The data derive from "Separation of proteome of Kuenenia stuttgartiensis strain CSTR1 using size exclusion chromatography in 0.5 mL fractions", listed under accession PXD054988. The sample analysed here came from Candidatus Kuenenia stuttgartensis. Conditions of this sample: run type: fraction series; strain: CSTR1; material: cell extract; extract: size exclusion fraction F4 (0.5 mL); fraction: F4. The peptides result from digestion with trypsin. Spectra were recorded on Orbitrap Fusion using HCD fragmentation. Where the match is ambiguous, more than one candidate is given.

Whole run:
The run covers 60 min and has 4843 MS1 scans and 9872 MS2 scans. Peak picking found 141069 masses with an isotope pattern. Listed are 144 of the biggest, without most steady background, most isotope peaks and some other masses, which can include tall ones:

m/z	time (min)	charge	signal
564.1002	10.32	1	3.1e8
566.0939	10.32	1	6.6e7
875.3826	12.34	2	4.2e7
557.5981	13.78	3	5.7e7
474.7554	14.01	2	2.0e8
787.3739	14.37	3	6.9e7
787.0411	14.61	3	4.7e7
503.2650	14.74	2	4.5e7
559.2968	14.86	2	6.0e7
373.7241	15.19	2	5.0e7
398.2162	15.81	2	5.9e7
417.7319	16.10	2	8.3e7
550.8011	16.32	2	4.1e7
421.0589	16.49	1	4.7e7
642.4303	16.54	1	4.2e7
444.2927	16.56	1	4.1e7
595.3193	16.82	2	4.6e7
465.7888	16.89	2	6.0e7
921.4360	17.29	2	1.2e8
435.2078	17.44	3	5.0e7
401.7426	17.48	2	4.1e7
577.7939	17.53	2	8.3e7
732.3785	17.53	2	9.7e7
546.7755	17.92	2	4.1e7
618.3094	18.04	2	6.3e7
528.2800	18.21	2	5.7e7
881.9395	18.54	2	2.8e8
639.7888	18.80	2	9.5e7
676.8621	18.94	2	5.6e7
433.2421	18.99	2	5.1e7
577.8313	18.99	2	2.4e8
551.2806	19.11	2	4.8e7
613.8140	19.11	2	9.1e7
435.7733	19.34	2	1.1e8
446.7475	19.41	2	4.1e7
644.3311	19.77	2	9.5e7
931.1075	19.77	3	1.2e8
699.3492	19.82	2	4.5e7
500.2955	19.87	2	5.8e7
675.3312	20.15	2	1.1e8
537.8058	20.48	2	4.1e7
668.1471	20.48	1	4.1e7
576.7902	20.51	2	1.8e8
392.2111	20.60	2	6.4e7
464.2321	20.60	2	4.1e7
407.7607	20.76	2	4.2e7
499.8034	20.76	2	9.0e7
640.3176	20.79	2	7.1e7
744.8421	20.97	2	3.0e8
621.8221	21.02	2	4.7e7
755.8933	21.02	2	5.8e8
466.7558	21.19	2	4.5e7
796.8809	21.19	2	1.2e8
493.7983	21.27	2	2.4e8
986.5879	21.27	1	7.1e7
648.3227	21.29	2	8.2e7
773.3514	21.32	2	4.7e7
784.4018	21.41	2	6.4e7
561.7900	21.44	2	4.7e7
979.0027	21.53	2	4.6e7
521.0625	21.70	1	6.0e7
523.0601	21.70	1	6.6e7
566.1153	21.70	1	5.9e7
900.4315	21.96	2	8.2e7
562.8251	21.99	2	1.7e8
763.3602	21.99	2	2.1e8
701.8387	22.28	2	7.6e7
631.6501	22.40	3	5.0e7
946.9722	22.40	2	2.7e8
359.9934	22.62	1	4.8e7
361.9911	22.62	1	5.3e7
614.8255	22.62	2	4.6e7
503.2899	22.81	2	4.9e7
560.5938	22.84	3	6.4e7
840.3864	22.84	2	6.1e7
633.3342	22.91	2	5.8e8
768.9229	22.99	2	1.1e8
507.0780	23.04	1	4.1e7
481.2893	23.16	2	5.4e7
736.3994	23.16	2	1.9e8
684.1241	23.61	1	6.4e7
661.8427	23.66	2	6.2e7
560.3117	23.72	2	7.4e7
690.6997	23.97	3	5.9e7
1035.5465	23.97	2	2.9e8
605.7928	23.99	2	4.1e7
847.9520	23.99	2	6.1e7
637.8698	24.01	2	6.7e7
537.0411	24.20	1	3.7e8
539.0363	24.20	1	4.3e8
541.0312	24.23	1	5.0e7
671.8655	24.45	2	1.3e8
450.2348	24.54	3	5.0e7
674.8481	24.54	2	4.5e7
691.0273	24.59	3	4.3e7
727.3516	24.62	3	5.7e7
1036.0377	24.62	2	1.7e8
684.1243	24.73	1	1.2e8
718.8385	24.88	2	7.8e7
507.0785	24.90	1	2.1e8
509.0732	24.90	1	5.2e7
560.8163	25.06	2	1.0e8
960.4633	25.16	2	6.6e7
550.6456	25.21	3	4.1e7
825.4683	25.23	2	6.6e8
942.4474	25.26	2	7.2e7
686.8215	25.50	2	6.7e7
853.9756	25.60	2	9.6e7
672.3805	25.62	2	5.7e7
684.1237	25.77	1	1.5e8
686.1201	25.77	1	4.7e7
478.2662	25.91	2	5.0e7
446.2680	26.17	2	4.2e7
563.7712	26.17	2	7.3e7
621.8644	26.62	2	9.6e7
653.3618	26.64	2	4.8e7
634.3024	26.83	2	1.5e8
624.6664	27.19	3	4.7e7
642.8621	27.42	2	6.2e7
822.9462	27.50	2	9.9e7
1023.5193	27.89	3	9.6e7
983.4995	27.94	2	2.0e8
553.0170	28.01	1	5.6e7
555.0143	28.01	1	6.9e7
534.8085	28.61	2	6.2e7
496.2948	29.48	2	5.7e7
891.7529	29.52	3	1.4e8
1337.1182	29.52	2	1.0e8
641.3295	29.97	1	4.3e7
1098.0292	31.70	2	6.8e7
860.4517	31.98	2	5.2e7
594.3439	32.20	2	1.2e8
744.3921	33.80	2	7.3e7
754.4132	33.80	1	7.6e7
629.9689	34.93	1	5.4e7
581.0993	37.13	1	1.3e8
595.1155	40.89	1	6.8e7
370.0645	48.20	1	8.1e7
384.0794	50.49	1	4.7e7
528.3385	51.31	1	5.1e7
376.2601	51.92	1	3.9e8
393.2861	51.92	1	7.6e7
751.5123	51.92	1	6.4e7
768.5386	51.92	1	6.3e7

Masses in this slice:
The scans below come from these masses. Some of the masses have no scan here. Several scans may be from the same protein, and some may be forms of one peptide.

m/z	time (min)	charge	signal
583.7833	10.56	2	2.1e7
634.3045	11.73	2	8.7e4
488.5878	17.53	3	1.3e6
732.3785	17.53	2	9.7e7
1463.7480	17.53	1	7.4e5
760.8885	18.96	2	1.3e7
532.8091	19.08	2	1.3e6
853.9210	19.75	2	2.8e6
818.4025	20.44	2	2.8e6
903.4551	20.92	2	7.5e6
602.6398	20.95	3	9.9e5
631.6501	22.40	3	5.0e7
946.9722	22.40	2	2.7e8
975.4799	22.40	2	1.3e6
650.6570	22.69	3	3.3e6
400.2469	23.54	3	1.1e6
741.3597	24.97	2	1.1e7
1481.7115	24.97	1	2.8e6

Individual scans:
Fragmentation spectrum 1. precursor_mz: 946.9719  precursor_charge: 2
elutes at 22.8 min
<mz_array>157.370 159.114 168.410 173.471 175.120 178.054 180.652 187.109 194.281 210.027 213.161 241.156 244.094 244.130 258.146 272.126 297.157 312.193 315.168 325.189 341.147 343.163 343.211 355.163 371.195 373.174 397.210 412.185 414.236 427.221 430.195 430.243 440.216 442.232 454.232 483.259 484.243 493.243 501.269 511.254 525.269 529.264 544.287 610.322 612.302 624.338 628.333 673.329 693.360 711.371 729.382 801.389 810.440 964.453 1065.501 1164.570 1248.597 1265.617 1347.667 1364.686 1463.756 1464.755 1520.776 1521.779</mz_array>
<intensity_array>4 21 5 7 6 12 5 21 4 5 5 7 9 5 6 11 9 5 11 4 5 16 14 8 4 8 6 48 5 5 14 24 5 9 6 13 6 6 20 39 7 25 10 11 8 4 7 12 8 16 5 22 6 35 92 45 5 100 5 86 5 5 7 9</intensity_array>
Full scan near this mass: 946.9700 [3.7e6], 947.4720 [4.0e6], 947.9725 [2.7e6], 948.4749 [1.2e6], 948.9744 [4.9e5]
Call: SVADGVVTVTYQENSPAR (prob. 99%)
Protein: S-layer protein (KsCSTR_09970, A0A6G7GLF5, Kuenenia stuttgartiensis)
Fragment annotation: 159.114 a2, 175.120 y1, 187.109 b2, 244.094 int EN, 258.146 b3, 272.126 int DGV, 343.163 int VADG, 343.211 y3, 355.163 b4-H2O, 371.195 int DGVV, 373.174 b4, 412.185 b5-H2O, 430.195 b5, 430.243 y4, 501.269 a6, 511.254 b6-H2O, 529.264 b6, 544.287 y5, 610.322 b7-H2O, 628.333 b7, 673.329 y6, 711.371 b8-H2O, 729.382 b8, 801.389 y7, 810.440 b9-H2O, 964.453 y8, 1065.501 y9, 1164.570 y10, 1248.597 y11-NH3, 1265.617 y11, 1347.667 y12-NH3, 1364.686 y12, 1463.756 y13, 1464.755 y13+i, 1520.776 y14, 1521.779 y14+i

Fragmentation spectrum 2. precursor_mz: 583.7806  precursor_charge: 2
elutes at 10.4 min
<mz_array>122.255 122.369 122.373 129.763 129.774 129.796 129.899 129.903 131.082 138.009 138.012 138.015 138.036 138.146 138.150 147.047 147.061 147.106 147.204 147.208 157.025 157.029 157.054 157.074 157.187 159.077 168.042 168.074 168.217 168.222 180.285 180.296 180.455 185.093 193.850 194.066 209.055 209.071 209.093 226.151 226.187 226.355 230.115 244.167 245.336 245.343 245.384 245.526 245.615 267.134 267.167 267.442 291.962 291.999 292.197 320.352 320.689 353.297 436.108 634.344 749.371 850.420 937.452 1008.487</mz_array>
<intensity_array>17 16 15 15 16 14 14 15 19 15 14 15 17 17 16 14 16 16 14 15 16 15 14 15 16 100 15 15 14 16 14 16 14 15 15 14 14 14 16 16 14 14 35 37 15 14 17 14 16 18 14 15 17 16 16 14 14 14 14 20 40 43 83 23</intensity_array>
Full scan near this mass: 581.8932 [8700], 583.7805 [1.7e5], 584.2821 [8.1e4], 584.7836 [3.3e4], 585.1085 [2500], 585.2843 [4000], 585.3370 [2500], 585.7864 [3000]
Call: TGASTDSTTTPK (prob. 99%)
Protein: S-layer protein (KsCSTR_09970, A0A6G7GLF5, Kuenenia stuttgartiensis)
Fragment annotation: 131.082 a2, 159.077 b2, 230.115 b3, 244.167 y2, 634.344 y6, 749.371 y7, 850.420 y8, 937.452 y9, 1008.487 y10

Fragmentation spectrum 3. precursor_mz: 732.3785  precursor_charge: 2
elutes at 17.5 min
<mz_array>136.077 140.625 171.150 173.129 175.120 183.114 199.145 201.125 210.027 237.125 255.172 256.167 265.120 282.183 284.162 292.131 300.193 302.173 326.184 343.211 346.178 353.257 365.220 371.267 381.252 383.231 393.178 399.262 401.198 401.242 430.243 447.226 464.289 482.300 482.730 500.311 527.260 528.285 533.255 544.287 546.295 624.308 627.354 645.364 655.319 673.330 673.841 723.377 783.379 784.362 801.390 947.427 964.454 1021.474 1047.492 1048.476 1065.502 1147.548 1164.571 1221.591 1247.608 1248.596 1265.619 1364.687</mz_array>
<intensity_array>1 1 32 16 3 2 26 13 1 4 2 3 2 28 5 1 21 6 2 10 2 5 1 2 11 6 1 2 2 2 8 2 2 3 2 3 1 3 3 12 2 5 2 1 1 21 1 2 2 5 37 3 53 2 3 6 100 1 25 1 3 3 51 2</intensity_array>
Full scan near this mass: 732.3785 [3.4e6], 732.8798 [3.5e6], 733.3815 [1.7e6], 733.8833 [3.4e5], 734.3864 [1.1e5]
Relative to scan 1, this peptide measures about 429.19 Da lighter. Recurring here: that scan's y5, y6, y7, y8, y9, y10, y11 and y12. Moved by the same mass: that scan's b7 to 199.145 (b2 here), b8 to 300.193 (b3 here).
Call: VVTVTYQENSPAR (prob. 99%)
Protein: S-layer protein (KsCSTR_09970, A0A6G7GLF5, Kuenenia stuttgartiensis)
Fragment annotation: 136.077 immonium Y, 171.150 a2, 173.129 int VT-CO, 175.120 y1, 183.114 int VT-H2O, 199.145 b2, 201.125 int VT, 237.125 int TY-CO, 265.120 int TY, 282.183 b3-H2O, 284.162 int TVT-H2O, 292.131 int YQ, 300.193 b3, 302.173 int TVT, 326.184 y3-NH3, 343.211 y3, 371.267 a4, 381.252 b4-H2O, 393.178 int TYQ, 399.262 b4, 401.198 y7(2+), 401.242 int VTVT, 430.243 y4, 482.300 b5-H2O, 482.730 y8(2+), 500.311 b5, 527.260 y5-NH3, 533.255 y9(2+), 544.287 y5, 624.308 y11-H2O(2+), 645.364 b6-H2O, 655.319 y6-H2O, 673.330 y6, 673.841 y12-H2O(2+), 723.377 p-H2O(2+), 783.379 y7-H2O, 784.362 y7-NH3, 801.390 y7, 947.427 y8-NH3, 964.454 y8, 1047.492 y9-H2O, 1048.476 y9-NH3, 1065.502 y9, 1147.548 y10-NH3, 1164.571 y10, 1247.608 y11-H2O, 1248.596 y11-NH3, 1265.619 y11, 1364.687 y12

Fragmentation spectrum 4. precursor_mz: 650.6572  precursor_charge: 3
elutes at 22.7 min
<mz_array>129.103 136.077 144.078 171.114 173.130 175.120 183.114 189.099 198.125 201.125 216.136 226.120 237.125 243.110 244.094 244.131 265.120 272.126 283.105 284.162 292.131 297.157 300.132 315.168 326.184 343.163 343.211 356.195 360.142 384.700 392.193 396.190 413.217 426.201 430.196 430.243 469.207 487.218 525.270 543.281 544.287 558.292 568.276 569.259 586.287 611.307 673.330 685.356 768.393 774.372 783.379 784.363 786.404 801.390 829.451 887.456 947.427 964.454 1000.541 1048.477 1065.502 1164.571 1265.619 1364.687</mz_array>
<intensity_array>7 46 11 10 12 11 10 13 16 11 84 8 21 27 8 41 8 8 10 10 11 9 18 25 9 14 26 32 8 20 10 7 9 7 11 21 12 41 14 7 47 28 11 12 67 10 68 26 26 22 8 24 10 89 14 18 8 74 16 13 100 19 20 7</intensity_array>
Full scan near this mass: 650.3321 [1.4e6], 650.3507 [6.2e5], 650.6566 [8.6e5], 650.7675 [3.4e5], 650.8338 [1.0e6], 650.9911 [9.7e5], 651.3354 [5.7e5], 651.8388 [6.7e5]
Relative to scan 1, the neutral mass is about 57.02 Da heavier. Shared peaks include scan 1's y5, y6, y7, y8, y9, y10, y11 and y12. Moved by the same mass: scan 1's b2 to 244.131, b3 to 315.168, b4 to 430.196, b5 to 487.218, b6 to 586.287.
Call: [Carbamidomethyl]-SVADGVVTVTYQENSPAR (prob. 65%); alternatively none of these (prob. 35%)
Protein: S-layer protein (KsCSTR_09970, A0A6G7GLF5, Kuenenia stuttgartiensis), if the peptide is right
Fragment annotation: 136.077 immonium Y, 171.114 int VA, 173.130 int VT-CO, 175.120 y1, 183.114 int VT-H2O, 201.125 int VT, 216.136 a2, 226.120 b2-H2O, 237.125 int TY-CO, 244.094 int EN, 244.131 b2, 265.120 int TY, 272.126 int DGV, 292.131 int YQ, 297.157 b3-H2O, 315.168 b3, 326.184 y3-NH3, 343.163 int VADG, 343.211 y3, 392.193 y7-H2O(2+), 413.217 y4-NH3, 430.196 b4, 430.243 y4, 469.207 b5-H2O, 487.218 b5, 544.287 y5, 558.292 a6, 568.276 b6-H2O, 586.287 b6, 673.330 y6, 685.356 b7, 768.393 b8-H2O, 783.379 y7-H2O, 784.363 y7-NH3, 786.404 b8, 801.390 y7, 947.427 y8-NH3, 964.454 y8, 1048.477 y9-NH3, 1065.502 y9, 1164.571 y10, 1265.619 y11, 1364.687 y12

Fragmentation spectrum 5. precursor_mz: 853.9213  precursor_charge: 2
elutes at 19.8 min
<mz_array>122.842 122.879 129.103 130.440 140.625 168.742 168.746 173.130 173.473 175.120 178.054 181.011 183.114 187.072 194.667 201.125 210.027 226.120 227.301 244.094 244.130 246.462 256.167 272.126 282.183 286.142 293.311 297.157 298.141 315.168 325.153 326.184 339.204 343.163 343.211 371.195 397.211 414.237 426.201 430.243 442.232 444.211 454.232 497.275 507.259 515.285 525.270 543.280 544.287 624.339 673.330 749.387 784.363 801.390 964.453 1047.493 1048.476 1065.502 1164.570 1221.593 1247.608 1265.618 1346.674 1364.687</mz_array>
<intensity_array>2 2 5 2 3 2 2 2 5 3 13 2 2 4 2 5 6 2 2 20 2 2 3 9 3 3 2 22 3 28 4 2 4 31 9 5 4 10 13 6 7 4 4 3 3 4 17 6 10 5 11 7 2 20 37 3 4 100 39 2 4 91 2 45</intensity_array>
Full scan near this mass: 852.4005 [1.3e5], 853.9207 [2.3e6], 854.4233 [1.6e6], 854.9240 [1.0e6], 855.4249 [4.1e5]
Compared with scan 1, this peptide measures about 186.10 Da lighter. Recurring here: scan 1's y5, y6, y7, y8, y9, y10, y11 and y12. Shifted by that mass: that scan's b4 to 187.072 (b2 here), b5 to 244.094 (b3 here), b6 to 343.163 (b4 here), b7 to 442.232 (b5 here), b8 to 543.280 (b6 here).
Call: ADGVVTVTYQENSPAR (prob. 99%)
Protein: S-layer protein (KsCSTR_09970, A0A6G7GLF5, Kuenenia stuttgartiensis)
Fragment annotation: 173.130 int VT-CO, 175.120 y1, 183.114 int VT-H2O, 187.072 b2, 201.125 int VT, 244.094 b3, 256.167 int GVV, 272.126 int DGV, 315.168 a4, 325.153 b4-H2O, 326.184 y3-NH3, 343.163 b4, 343.211 y3, 371.195 int DGVV, 414.237 a5, 430.243 y4, 442.232 b5, 515.285 a6, 525.270 b6-H2O, 543.280 b6, 544.287 y5, 624.339 b7-H2O, 673.330 y6, 784.363 y7-NH3, 801.390 y7, 964.453 y8, 1047.493 y9-H2O, 1048.476 y9-NH3, 1065.502 y9, 1164.570 y10, 1247.608 y11-H2O, 1265.618 y11, 1346.674 y12-H2O, 1364.687 y12

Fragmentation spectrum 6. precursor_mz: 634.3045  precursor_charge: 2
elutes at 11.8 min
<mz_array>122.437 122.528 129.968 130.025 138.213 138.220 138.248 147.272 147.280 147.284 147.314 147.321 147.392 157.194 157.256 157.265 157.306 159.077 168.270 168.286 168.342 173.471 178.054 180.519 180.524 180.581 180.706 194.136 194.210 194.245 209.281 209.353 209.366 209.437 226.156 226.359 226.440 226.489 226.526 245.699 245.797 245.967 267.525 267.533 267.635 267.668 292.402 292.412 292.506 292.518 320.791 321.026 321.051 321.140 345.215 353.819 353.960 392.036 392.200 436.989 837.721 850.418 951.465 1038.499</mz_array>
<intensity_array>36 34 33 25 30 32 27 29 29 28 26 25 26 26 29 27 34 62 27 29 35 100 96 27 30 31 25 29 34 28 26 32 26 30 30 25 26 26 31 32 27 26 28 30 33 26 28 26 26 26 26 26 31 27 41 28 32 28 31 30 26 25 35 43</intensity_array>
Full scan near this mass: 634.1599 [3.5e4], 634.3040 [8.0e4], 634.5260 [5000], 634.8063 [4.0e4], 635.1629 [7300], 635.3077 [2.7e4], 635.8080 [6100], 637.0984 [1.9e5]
Relative to scan 2, this peptide measures about 101.05 Da heavier. Recurring here: scan 2's b2. Moved by the same mass: that scan's y2 to 345.215 (y3 here), y7 to 850.418 (y8 here), y8 to 951.465 (y9 here), y9 to 1038.499 (y10 here).
Call: TGASTDSTTTPKT (prob. 85%); alternatively none of these (prob. 15%)
Protein: S-layer protein (KsCSTR_09970, A0A6G7GLF5, Kuenenia stuttgartiensis)
Fragment annotation: 159.077 b2, 345.215 y3, 850.418 y8, 951.465 y9, 1038.499 y10

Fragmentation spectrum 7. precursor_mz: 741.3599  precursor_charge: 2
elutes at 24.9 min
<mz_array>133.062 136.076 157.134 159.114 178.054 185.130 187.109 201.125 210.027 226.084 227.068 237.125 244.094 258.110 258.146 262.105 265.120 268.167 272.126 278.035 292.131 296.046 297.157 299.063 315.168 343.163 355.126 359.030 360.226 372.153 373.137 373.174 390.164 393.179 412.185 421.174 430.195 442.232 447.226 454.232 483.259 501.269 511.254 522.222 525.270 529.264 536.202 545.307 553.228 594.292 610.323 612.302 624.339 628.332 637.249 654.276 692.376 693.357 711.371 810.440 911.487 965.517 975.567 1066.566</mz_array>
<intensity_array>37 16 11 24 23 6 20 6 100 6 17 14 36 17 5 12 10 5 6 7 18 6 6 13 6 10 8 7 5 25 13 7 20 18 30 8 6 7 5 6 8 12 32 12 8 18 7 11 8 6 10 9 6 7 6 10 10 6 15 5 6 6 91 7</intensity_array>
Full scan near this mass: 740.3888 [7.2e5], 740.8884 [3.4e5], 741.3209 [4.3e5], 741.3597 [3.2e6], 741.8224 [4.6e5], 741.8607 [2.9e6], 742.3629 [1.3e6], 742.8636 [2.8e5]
Relative to scan 1, this peptide measures about 411.22 Da lighter. Recurring here: scan 1's b2, b3, b4, b5, b6 and b7. Moved by the same mass: that scan's y5 to 133.062 (y1 here), y6 to 262.105 (y2 here), y7 to 390.164 (y3 here), y8 to 553.228 (y4 here), y9 to 654.276 (y5 here).
Call: SVADGVVTVTYQEN (prob. 99%)
Protein: S-layer protein (KsCSTR_09970, A0A6G7GLF5, Kuenenia stuttgartiensis)
Fragment annotation: 133.062 y1, 136.076 immonium Y, 159.114 a2, 187.109 b2, 201.125 int VT, 237.125 int TY-CO, 244.094 y2-H2O, 258.110 int QE, 258.146 b3, 262.105 y2, 265.120 int TY, 272.126 int DGV, 292.131 int YQ, 343.163 int VADG, 372.153 y3-H2O, 373.137 y3-NH3, 373.174 b4, 390.164 y3, 393.179 int TYQ, 412.185 b5-H2O, 421.174 int YQE, 430.195 b5, 501.269 a6, 511.254 b6-H2O, 522.222 int TYQE, 529.264 b6, 536.202 y4-NH3, 553.228 y4, 610.323 b7-H2O, 628.332 b7, 637.249 y5-NH3, 654.276 y5, 711.371 b8-H2O, 810.440 b9-H2O, 911.487 b10-H2O

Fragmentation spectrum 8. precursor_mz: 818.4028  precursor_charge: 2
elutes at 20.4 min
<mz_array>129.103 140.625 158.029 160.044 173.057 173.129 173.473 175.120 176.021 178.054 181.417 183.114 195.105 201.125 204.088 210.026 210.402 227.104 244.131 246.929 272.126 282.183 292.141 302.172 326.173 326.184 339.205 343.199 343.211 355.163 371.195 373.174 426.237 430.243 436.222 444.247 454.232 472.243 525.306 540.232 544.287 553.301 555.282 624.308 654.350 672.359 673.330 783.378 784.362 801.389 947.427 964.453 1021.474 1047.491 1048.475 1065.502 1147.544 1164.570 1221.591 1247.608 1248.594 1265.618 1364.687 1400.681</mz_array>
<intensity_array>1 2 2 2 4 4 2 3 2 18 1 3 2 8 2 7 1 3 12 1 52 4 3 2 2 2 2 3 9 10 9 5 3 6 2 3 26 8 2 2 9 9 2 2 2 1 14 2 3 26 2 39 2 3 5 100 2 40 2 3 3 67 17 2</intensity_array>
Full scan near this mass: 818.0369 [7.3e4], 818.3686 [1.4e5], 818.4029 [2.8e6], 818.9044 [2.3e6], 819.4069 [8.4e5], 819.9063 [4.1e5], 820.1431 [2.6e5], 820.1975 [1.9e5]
Compared with scan 5, the neutral mass is about 71.04 Da lighter. Recurring here: that scan's y5, y6, y7, y8, y9, y10, y11 and y12. Moved by the same mass: that scan's b3 to 173.057 (b2 here), b4 to 272.126 (b3 here), b5 to 371.195 (b4 here), b6 to 472.243 (b5 here).
Call: DGVVTVTYQENSPAR (prob. 99%)
Protein: S-layer protein (KsCSTR_09970, A0A6G7GLF5, Kuenenia stuttgartiensis)
Fragment annotation: 173.057 b2, 173.129 int VT-CO, 175.120 y1, 183.114 int VT-H2O, 201.125 int VT, 244.131 a3, 272.126 b3, 302.172 int TVT, 326.184 y3-NH3, 343.199 a4, 343.211 y3, 371.195 b4, 430.243 y4, 444.247 a5, 454.232 b5-H2O, 472.243 b5, 544.287 y5, 553.301 b6-H2O, 624.308 y11-H2O(2+), 654.350 b7-H2O, 672.359 b7, 673.330 y6, 783.378 y7-H2O, 784.362 y7-NH3, 801.389 y7, 947.427 y8-NH3, 964.453 y8, 1047.491 y9-H2O, 1048.475 y9-NH3, 1065.502 y9, 1147.544 y10-NH3, 1164.570 y10, 1247.608 y11-H2O, 1248.594 y11-NH3, 1265.618 y11, 1364.687 y12

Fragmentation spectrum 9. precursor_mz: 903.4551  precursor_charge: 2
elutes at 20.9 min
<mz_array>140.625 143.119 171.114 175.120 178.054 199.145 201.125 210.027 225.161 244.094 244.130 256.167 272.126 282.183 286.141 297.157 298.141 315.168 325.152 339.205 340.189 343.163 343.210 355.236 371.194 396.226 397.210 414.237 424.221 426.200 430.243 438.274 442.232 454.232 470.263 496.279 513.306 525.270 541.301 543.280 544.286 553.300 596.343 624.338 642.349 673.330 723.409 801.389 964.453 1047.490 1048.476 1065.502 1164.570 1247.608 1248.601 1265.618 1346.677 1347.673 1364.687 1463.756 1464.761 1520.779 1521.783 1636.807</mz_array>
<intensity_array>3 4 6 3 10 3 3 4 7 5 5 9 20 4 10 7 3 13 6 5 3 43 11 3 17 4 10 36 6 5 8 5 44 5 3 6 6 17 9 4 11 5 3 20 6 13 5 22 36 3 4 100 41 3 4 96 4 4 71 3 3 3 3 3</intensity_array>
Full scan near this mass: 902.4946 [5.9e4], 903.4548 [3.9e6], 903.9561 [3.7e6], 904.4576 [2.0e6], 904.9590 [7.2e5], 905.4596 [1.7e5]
Compared with scan 1, this peptide measures about 87.03 Da lighter. Recurring here: that scan's y7, y8, y9, y10, y11, y12, y13 and y14. Moved by the same mass: scan 1's b3 to 171.114 (b2 here), b4 to 286.141 (b3 here), b5 to 343.163 (b4 here), b6 to 442.232 (b5 here), b7 to 541.301 (b6 here).
Call: VADGVVTVTYQENSPAR (prob. 99%)
Protein: S-layer protein (KsCSTR_09970, A0A6G7GLF5, Kuenenia stuttgartiensis)
Fragment annotation: 143.119 a2, 171.114 b2, 175.120 y1, 199.145 int VV, 201.125 int VT, 244.094 int EN, 256.167 int GVV, 272.126 int DGV, 286.141 b3, 315.168 a4, 325.152 b4-H2O, 343.163 b4, 343.210 y3, 371.194 int DGVV, 414.237 a5, 424.221 b5-H2O, 430.243 y4, 442.232 b5, 513.306 a6, 541.301 b6, 544.286 y5, 624.338 b7-H2O, 642.349 b7, 673.330 y6, 723.409 b8-H2O, 801.389 y7, 964.453 y8, 1047.490 y9-H2O, 1048.476 y9-NH3, 1065.502 y9, 1164.570 y10, 1247.608 y11-H2O, 1248.601 y11-NH3, 1265.618 y11, 1346.677 y12-H2O, 1347.673 y12-H2O+i, 1364.687 y12, 1463.756 y13, 1464.761 y13+i, 1520.779 y14, 1521.783 y14+i

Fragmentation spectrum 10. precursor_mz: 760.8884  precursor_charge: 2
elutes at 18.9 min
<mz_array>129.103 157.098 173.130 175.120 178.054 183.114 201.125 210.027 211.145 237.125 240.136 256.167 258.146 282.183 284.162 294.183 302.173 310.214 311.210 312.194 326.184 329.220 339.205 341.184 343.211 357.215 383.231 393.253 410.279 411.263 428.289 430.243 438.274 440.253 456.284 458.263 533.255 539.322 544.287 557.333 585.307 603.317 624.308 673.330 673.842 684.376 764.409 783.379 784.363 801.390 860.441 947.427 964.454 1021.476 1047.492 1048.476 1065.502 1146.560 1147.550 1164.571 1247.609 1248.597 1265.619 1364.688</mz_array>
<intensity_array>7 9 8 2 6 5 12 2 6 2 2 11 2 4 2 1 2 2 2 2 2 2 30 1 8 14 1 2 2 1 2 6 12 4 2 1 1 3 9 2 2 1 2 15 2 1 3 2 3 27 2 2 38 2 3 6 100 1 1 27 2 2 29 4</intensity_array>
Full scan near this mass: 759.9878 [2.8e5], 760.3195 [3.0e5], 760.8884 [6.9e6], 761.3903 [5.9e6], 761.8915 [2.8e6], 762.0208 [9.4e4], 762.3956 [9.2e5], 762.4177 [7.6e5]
Relative to scan 3, the neutral mass is about 57.02 Da heavier. The peaks in common include scan 3's y6, y7, y8, y9, y9(2+), y10, y11 and y12. Shifted by that mass: scan 3's b2 to 256.167 (b3 here), b3 to 357.215 (b4 here), b4 to 456.284 (b5 here), b5 to 557.333 (b6 here).
Call: GVVTVTYQENSPAR (prob. 99%)
Protein: S-layer protein (KsCSTR_09970, A0A6G7GLF5, Kuenenia stuttgartiensis)
Fragment annotation: 129.103 a2, 157.098 b2, 173.130 int VT-CO, 175.120 y1, 183.114 int VT-H2O, 201.125 int VT, 256.167 b3, 284.162 int TVT-H2O, 302.173 int TVT, 326.184 y3-NH3, 329.220 a4, 339.205 b4-H2O, 343.211 y3, 357.215 b4, 428.289 a5, 430.243 y4, 438.274 b5-H2O, 456.284 b5, 533.255 y9(2+), 539.322 b6-H2O, 544.287 y5, 557.333 b6, 624.308 y11-H2O(2+), 673.330 y6, 673.842 y12-H2O(2+), 783.379 y7-H2O, 784.363 y7-NH3, 801.390 y7, 947.427 y8-NH3, 964.454 y8, 1047.492 y9-H2O, 1048.476 y9-NH3, 1065.502 y9, 1146.560 y10-H2O, 1147.550 y10-NH3, 1164.571 y10, 1247.609 y11-H2O, 1248.597 y11-NH3, 1265.619 y11, 1364.688 y12

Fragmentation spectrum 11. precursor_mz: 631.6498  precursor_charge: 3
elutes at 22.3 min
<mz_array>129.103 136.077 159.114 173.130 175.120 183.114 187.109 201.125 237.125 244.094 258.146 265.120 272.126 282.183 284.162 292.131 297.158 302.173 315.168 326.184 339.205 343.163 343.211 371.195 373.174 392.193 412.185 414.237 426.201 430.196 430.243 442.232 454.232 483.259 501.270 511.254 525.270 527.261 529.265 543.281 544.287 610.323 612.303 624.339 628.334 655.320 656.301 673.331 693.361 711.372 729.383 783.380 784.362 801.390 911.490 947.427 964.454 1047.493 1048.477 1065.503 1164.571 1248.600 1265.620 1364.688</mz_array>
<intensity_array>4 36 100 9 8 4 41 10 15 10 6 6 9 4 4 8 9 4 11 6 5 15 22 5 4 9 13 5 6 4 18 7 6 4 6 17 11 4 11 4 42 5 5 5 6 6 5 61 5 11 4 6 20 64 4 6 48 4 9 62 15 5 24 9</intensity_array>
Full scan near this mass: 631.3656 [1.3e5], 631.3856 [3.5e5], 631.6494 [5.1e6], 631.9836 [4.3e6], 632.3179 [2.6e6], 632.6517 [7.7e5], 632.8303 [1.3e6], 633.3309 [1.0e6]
Same neutral mass as scan 1, in a different charge state. Recurring here: scan 1's y5, y6, y7, y8, y9, y10, y11 and y12.
Call: SVADGVVTVTYQENSPAR (prob. 99%)
Protein: S-layer protein (KsCSTR_09970, A0A6G7GLF5, Kuenenia stuttgartiensis)
Fragment annotation: 136.077 immonium Y, 159.114 a2, 173.130 int VT-CO, 175.120 y1, 183.114 int VT-H2O, 187.109 b2, 201.125 int VT, 237.125 int TY-CO, 244.094 int EN, 258.146 b3, 265.120 int TY, 272.126 int DGV, 284.162 int TVT-H2O, 292.131 int YQ, 302.173 int TVT, 326.184 y3-NH3, 343.163 int VADG, 343.211 y3, 371.195 int DGVV, 373.174 b4, 392.193 y7-H2O(2+), 412.185 b5-H2O, 430.196 b5, 430.243 y4, 501.270 a6, 511.254 b6-H2O, 527.261 y5-NH3, 529.265 b6, 544.287 y5, 610.323 b7-H2O, 628.334 b7, 655.320 y6-H2O, 656.301 y6-NH3, 673.331 y6, 711.372 b8-H2O, 729.383 b8, 783.380 y7-H2O, 784.362 y7-NH3, 801.390 y7, 911.490 b10-H2O, 947.427 y8-NH3, 964.454 y8, 1047.493 y9-H2O, 1048.477 y9-NH3, 1065.503 y9, 1164.571 y10, 1248.600 y11-NH3, 1265.620 y11, 1364.688 y12

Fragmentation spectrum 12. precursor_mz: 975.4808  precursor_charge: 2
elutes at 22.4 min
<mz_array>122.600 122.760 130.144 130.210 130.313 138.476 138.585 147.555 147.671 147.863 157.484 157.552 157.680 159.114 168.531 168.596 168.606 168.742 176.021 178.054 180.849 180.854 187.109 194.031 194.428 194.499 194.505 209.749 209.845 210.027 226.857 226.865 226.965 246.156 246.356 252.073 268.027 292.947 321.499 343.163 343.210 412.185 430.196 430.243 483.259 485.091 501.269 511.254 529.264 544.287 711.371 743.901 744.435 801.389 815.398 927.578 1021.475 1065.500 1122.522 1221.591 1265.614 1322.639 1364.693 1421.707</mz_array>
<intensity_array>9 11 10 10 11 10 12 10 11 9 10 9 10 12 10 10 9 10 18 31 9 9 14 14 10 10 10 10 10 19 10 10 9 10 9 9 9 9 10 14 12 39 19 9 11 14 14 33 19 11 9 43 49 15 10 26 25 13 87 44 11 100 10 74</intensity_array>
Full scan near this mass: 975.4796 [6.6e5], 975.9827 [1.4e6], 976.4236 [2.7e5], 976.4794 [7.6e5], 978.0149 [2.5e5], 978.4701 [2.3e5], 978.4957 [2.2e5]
Call: SVADGVVTVTYQE[Carbamidomethyl]NSPAR (prob. 30%); alternatively none of these (prob. 70%)
Protein: S-layer protein (KsCSTR_09970, A0A6G7GLF5, Kuenenia stuttgartiensis), if the peptide is right
Fragment annotation: 159.114 a2, 187.109 b2, 246.156 y2, 343.163 int VADG, 343.210 y3, 412.185 b5-H2O, 430.196 b5, 430.243 y4, 501.269 a6, 511.254 b6-H2O, 529.264 b6, 544.287 y5, 711.371 b8-H2O, 1021.475 y8, 1122.522 y9, 1221.591 y10, 1322.639 y11, 1421.707 y12

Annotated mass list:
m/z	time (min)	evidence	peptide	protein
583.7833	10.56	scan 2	TGASTDSTTTPK	S-layer protein (A0A6G7GLF5)
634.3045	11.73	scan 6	TGASTDSTTTPKT	S-layer protein (A0A6G7GLF5)
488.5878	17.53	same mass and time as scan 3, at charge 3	VVTVTYQENSPAR	S-layer protein (A0A6G7GLF5)
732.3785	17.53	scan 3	VVTVTYQENSPAR	S-layer protein (A0A6G7GLF5)
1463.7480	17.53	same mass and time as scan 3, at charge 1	VVTVTYQENSPAR	S-layer protein (A0A6G7GLF5)
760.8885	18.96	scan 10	GVVTVTYQENSPAR	S-layer protein (A0A6G7GLF5)
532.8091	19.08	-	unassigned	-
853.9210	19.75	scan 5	ADGVVTVTYQENSPAR	S-layer protein (A0A6G7GLF5)
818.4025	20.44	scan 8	DGVVTVTYQENSPAR	S-layer protein (A0A6G7GLF5)
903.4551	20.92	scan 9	VADGVVTVTYQENSPAR	S-layer protein (A0A6G7GLF5)
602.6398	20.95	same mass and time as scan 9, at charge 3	VADGVVTVTYQENSPAR	S-layer protein (A0A6G7GLF5)
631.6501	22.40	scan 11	SVADGVVTVTYQENSPAR	S-layer protein (A0A6G7GLF5)
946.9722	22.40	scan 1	SVADGVVTVTYQENSPAR	S-layer protein (A0A6G7GLF5)
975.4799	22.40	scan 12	SVADGVVTVTYQE[Carbamidomethyl]NSPAR (only a guess)	S-layer protein (A0A6G7GLF5), if the peptide is right
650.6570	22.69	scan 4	[Carbamidomethyl]-SVADGVVTVTYQENSPAR (uncertain)	S-layer protein (A0A6G7GLF5), if the peptide is right
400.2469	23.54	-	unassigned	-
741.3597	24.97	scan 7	SVADGVVTVTYQEN	S-layer protein (A0A6G7GLF5)
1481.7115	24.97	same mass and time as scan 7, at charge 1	SVADGVVTVTYQEN	S-layer protein (A0A6G7GLF5)

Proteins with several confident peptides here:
- Scans 1, 2, 3, 5, 6, 7, 8, 9, 10 and 11: 9 peptides of S-layer protein (KsCSTR_09970, A0A6G7GLF5, Kuenenia stuttgartiensis). These scans cover residues 1093-1105 and 1108-1125 of its 1563 residues. Scans 4 and 12 may belong here too.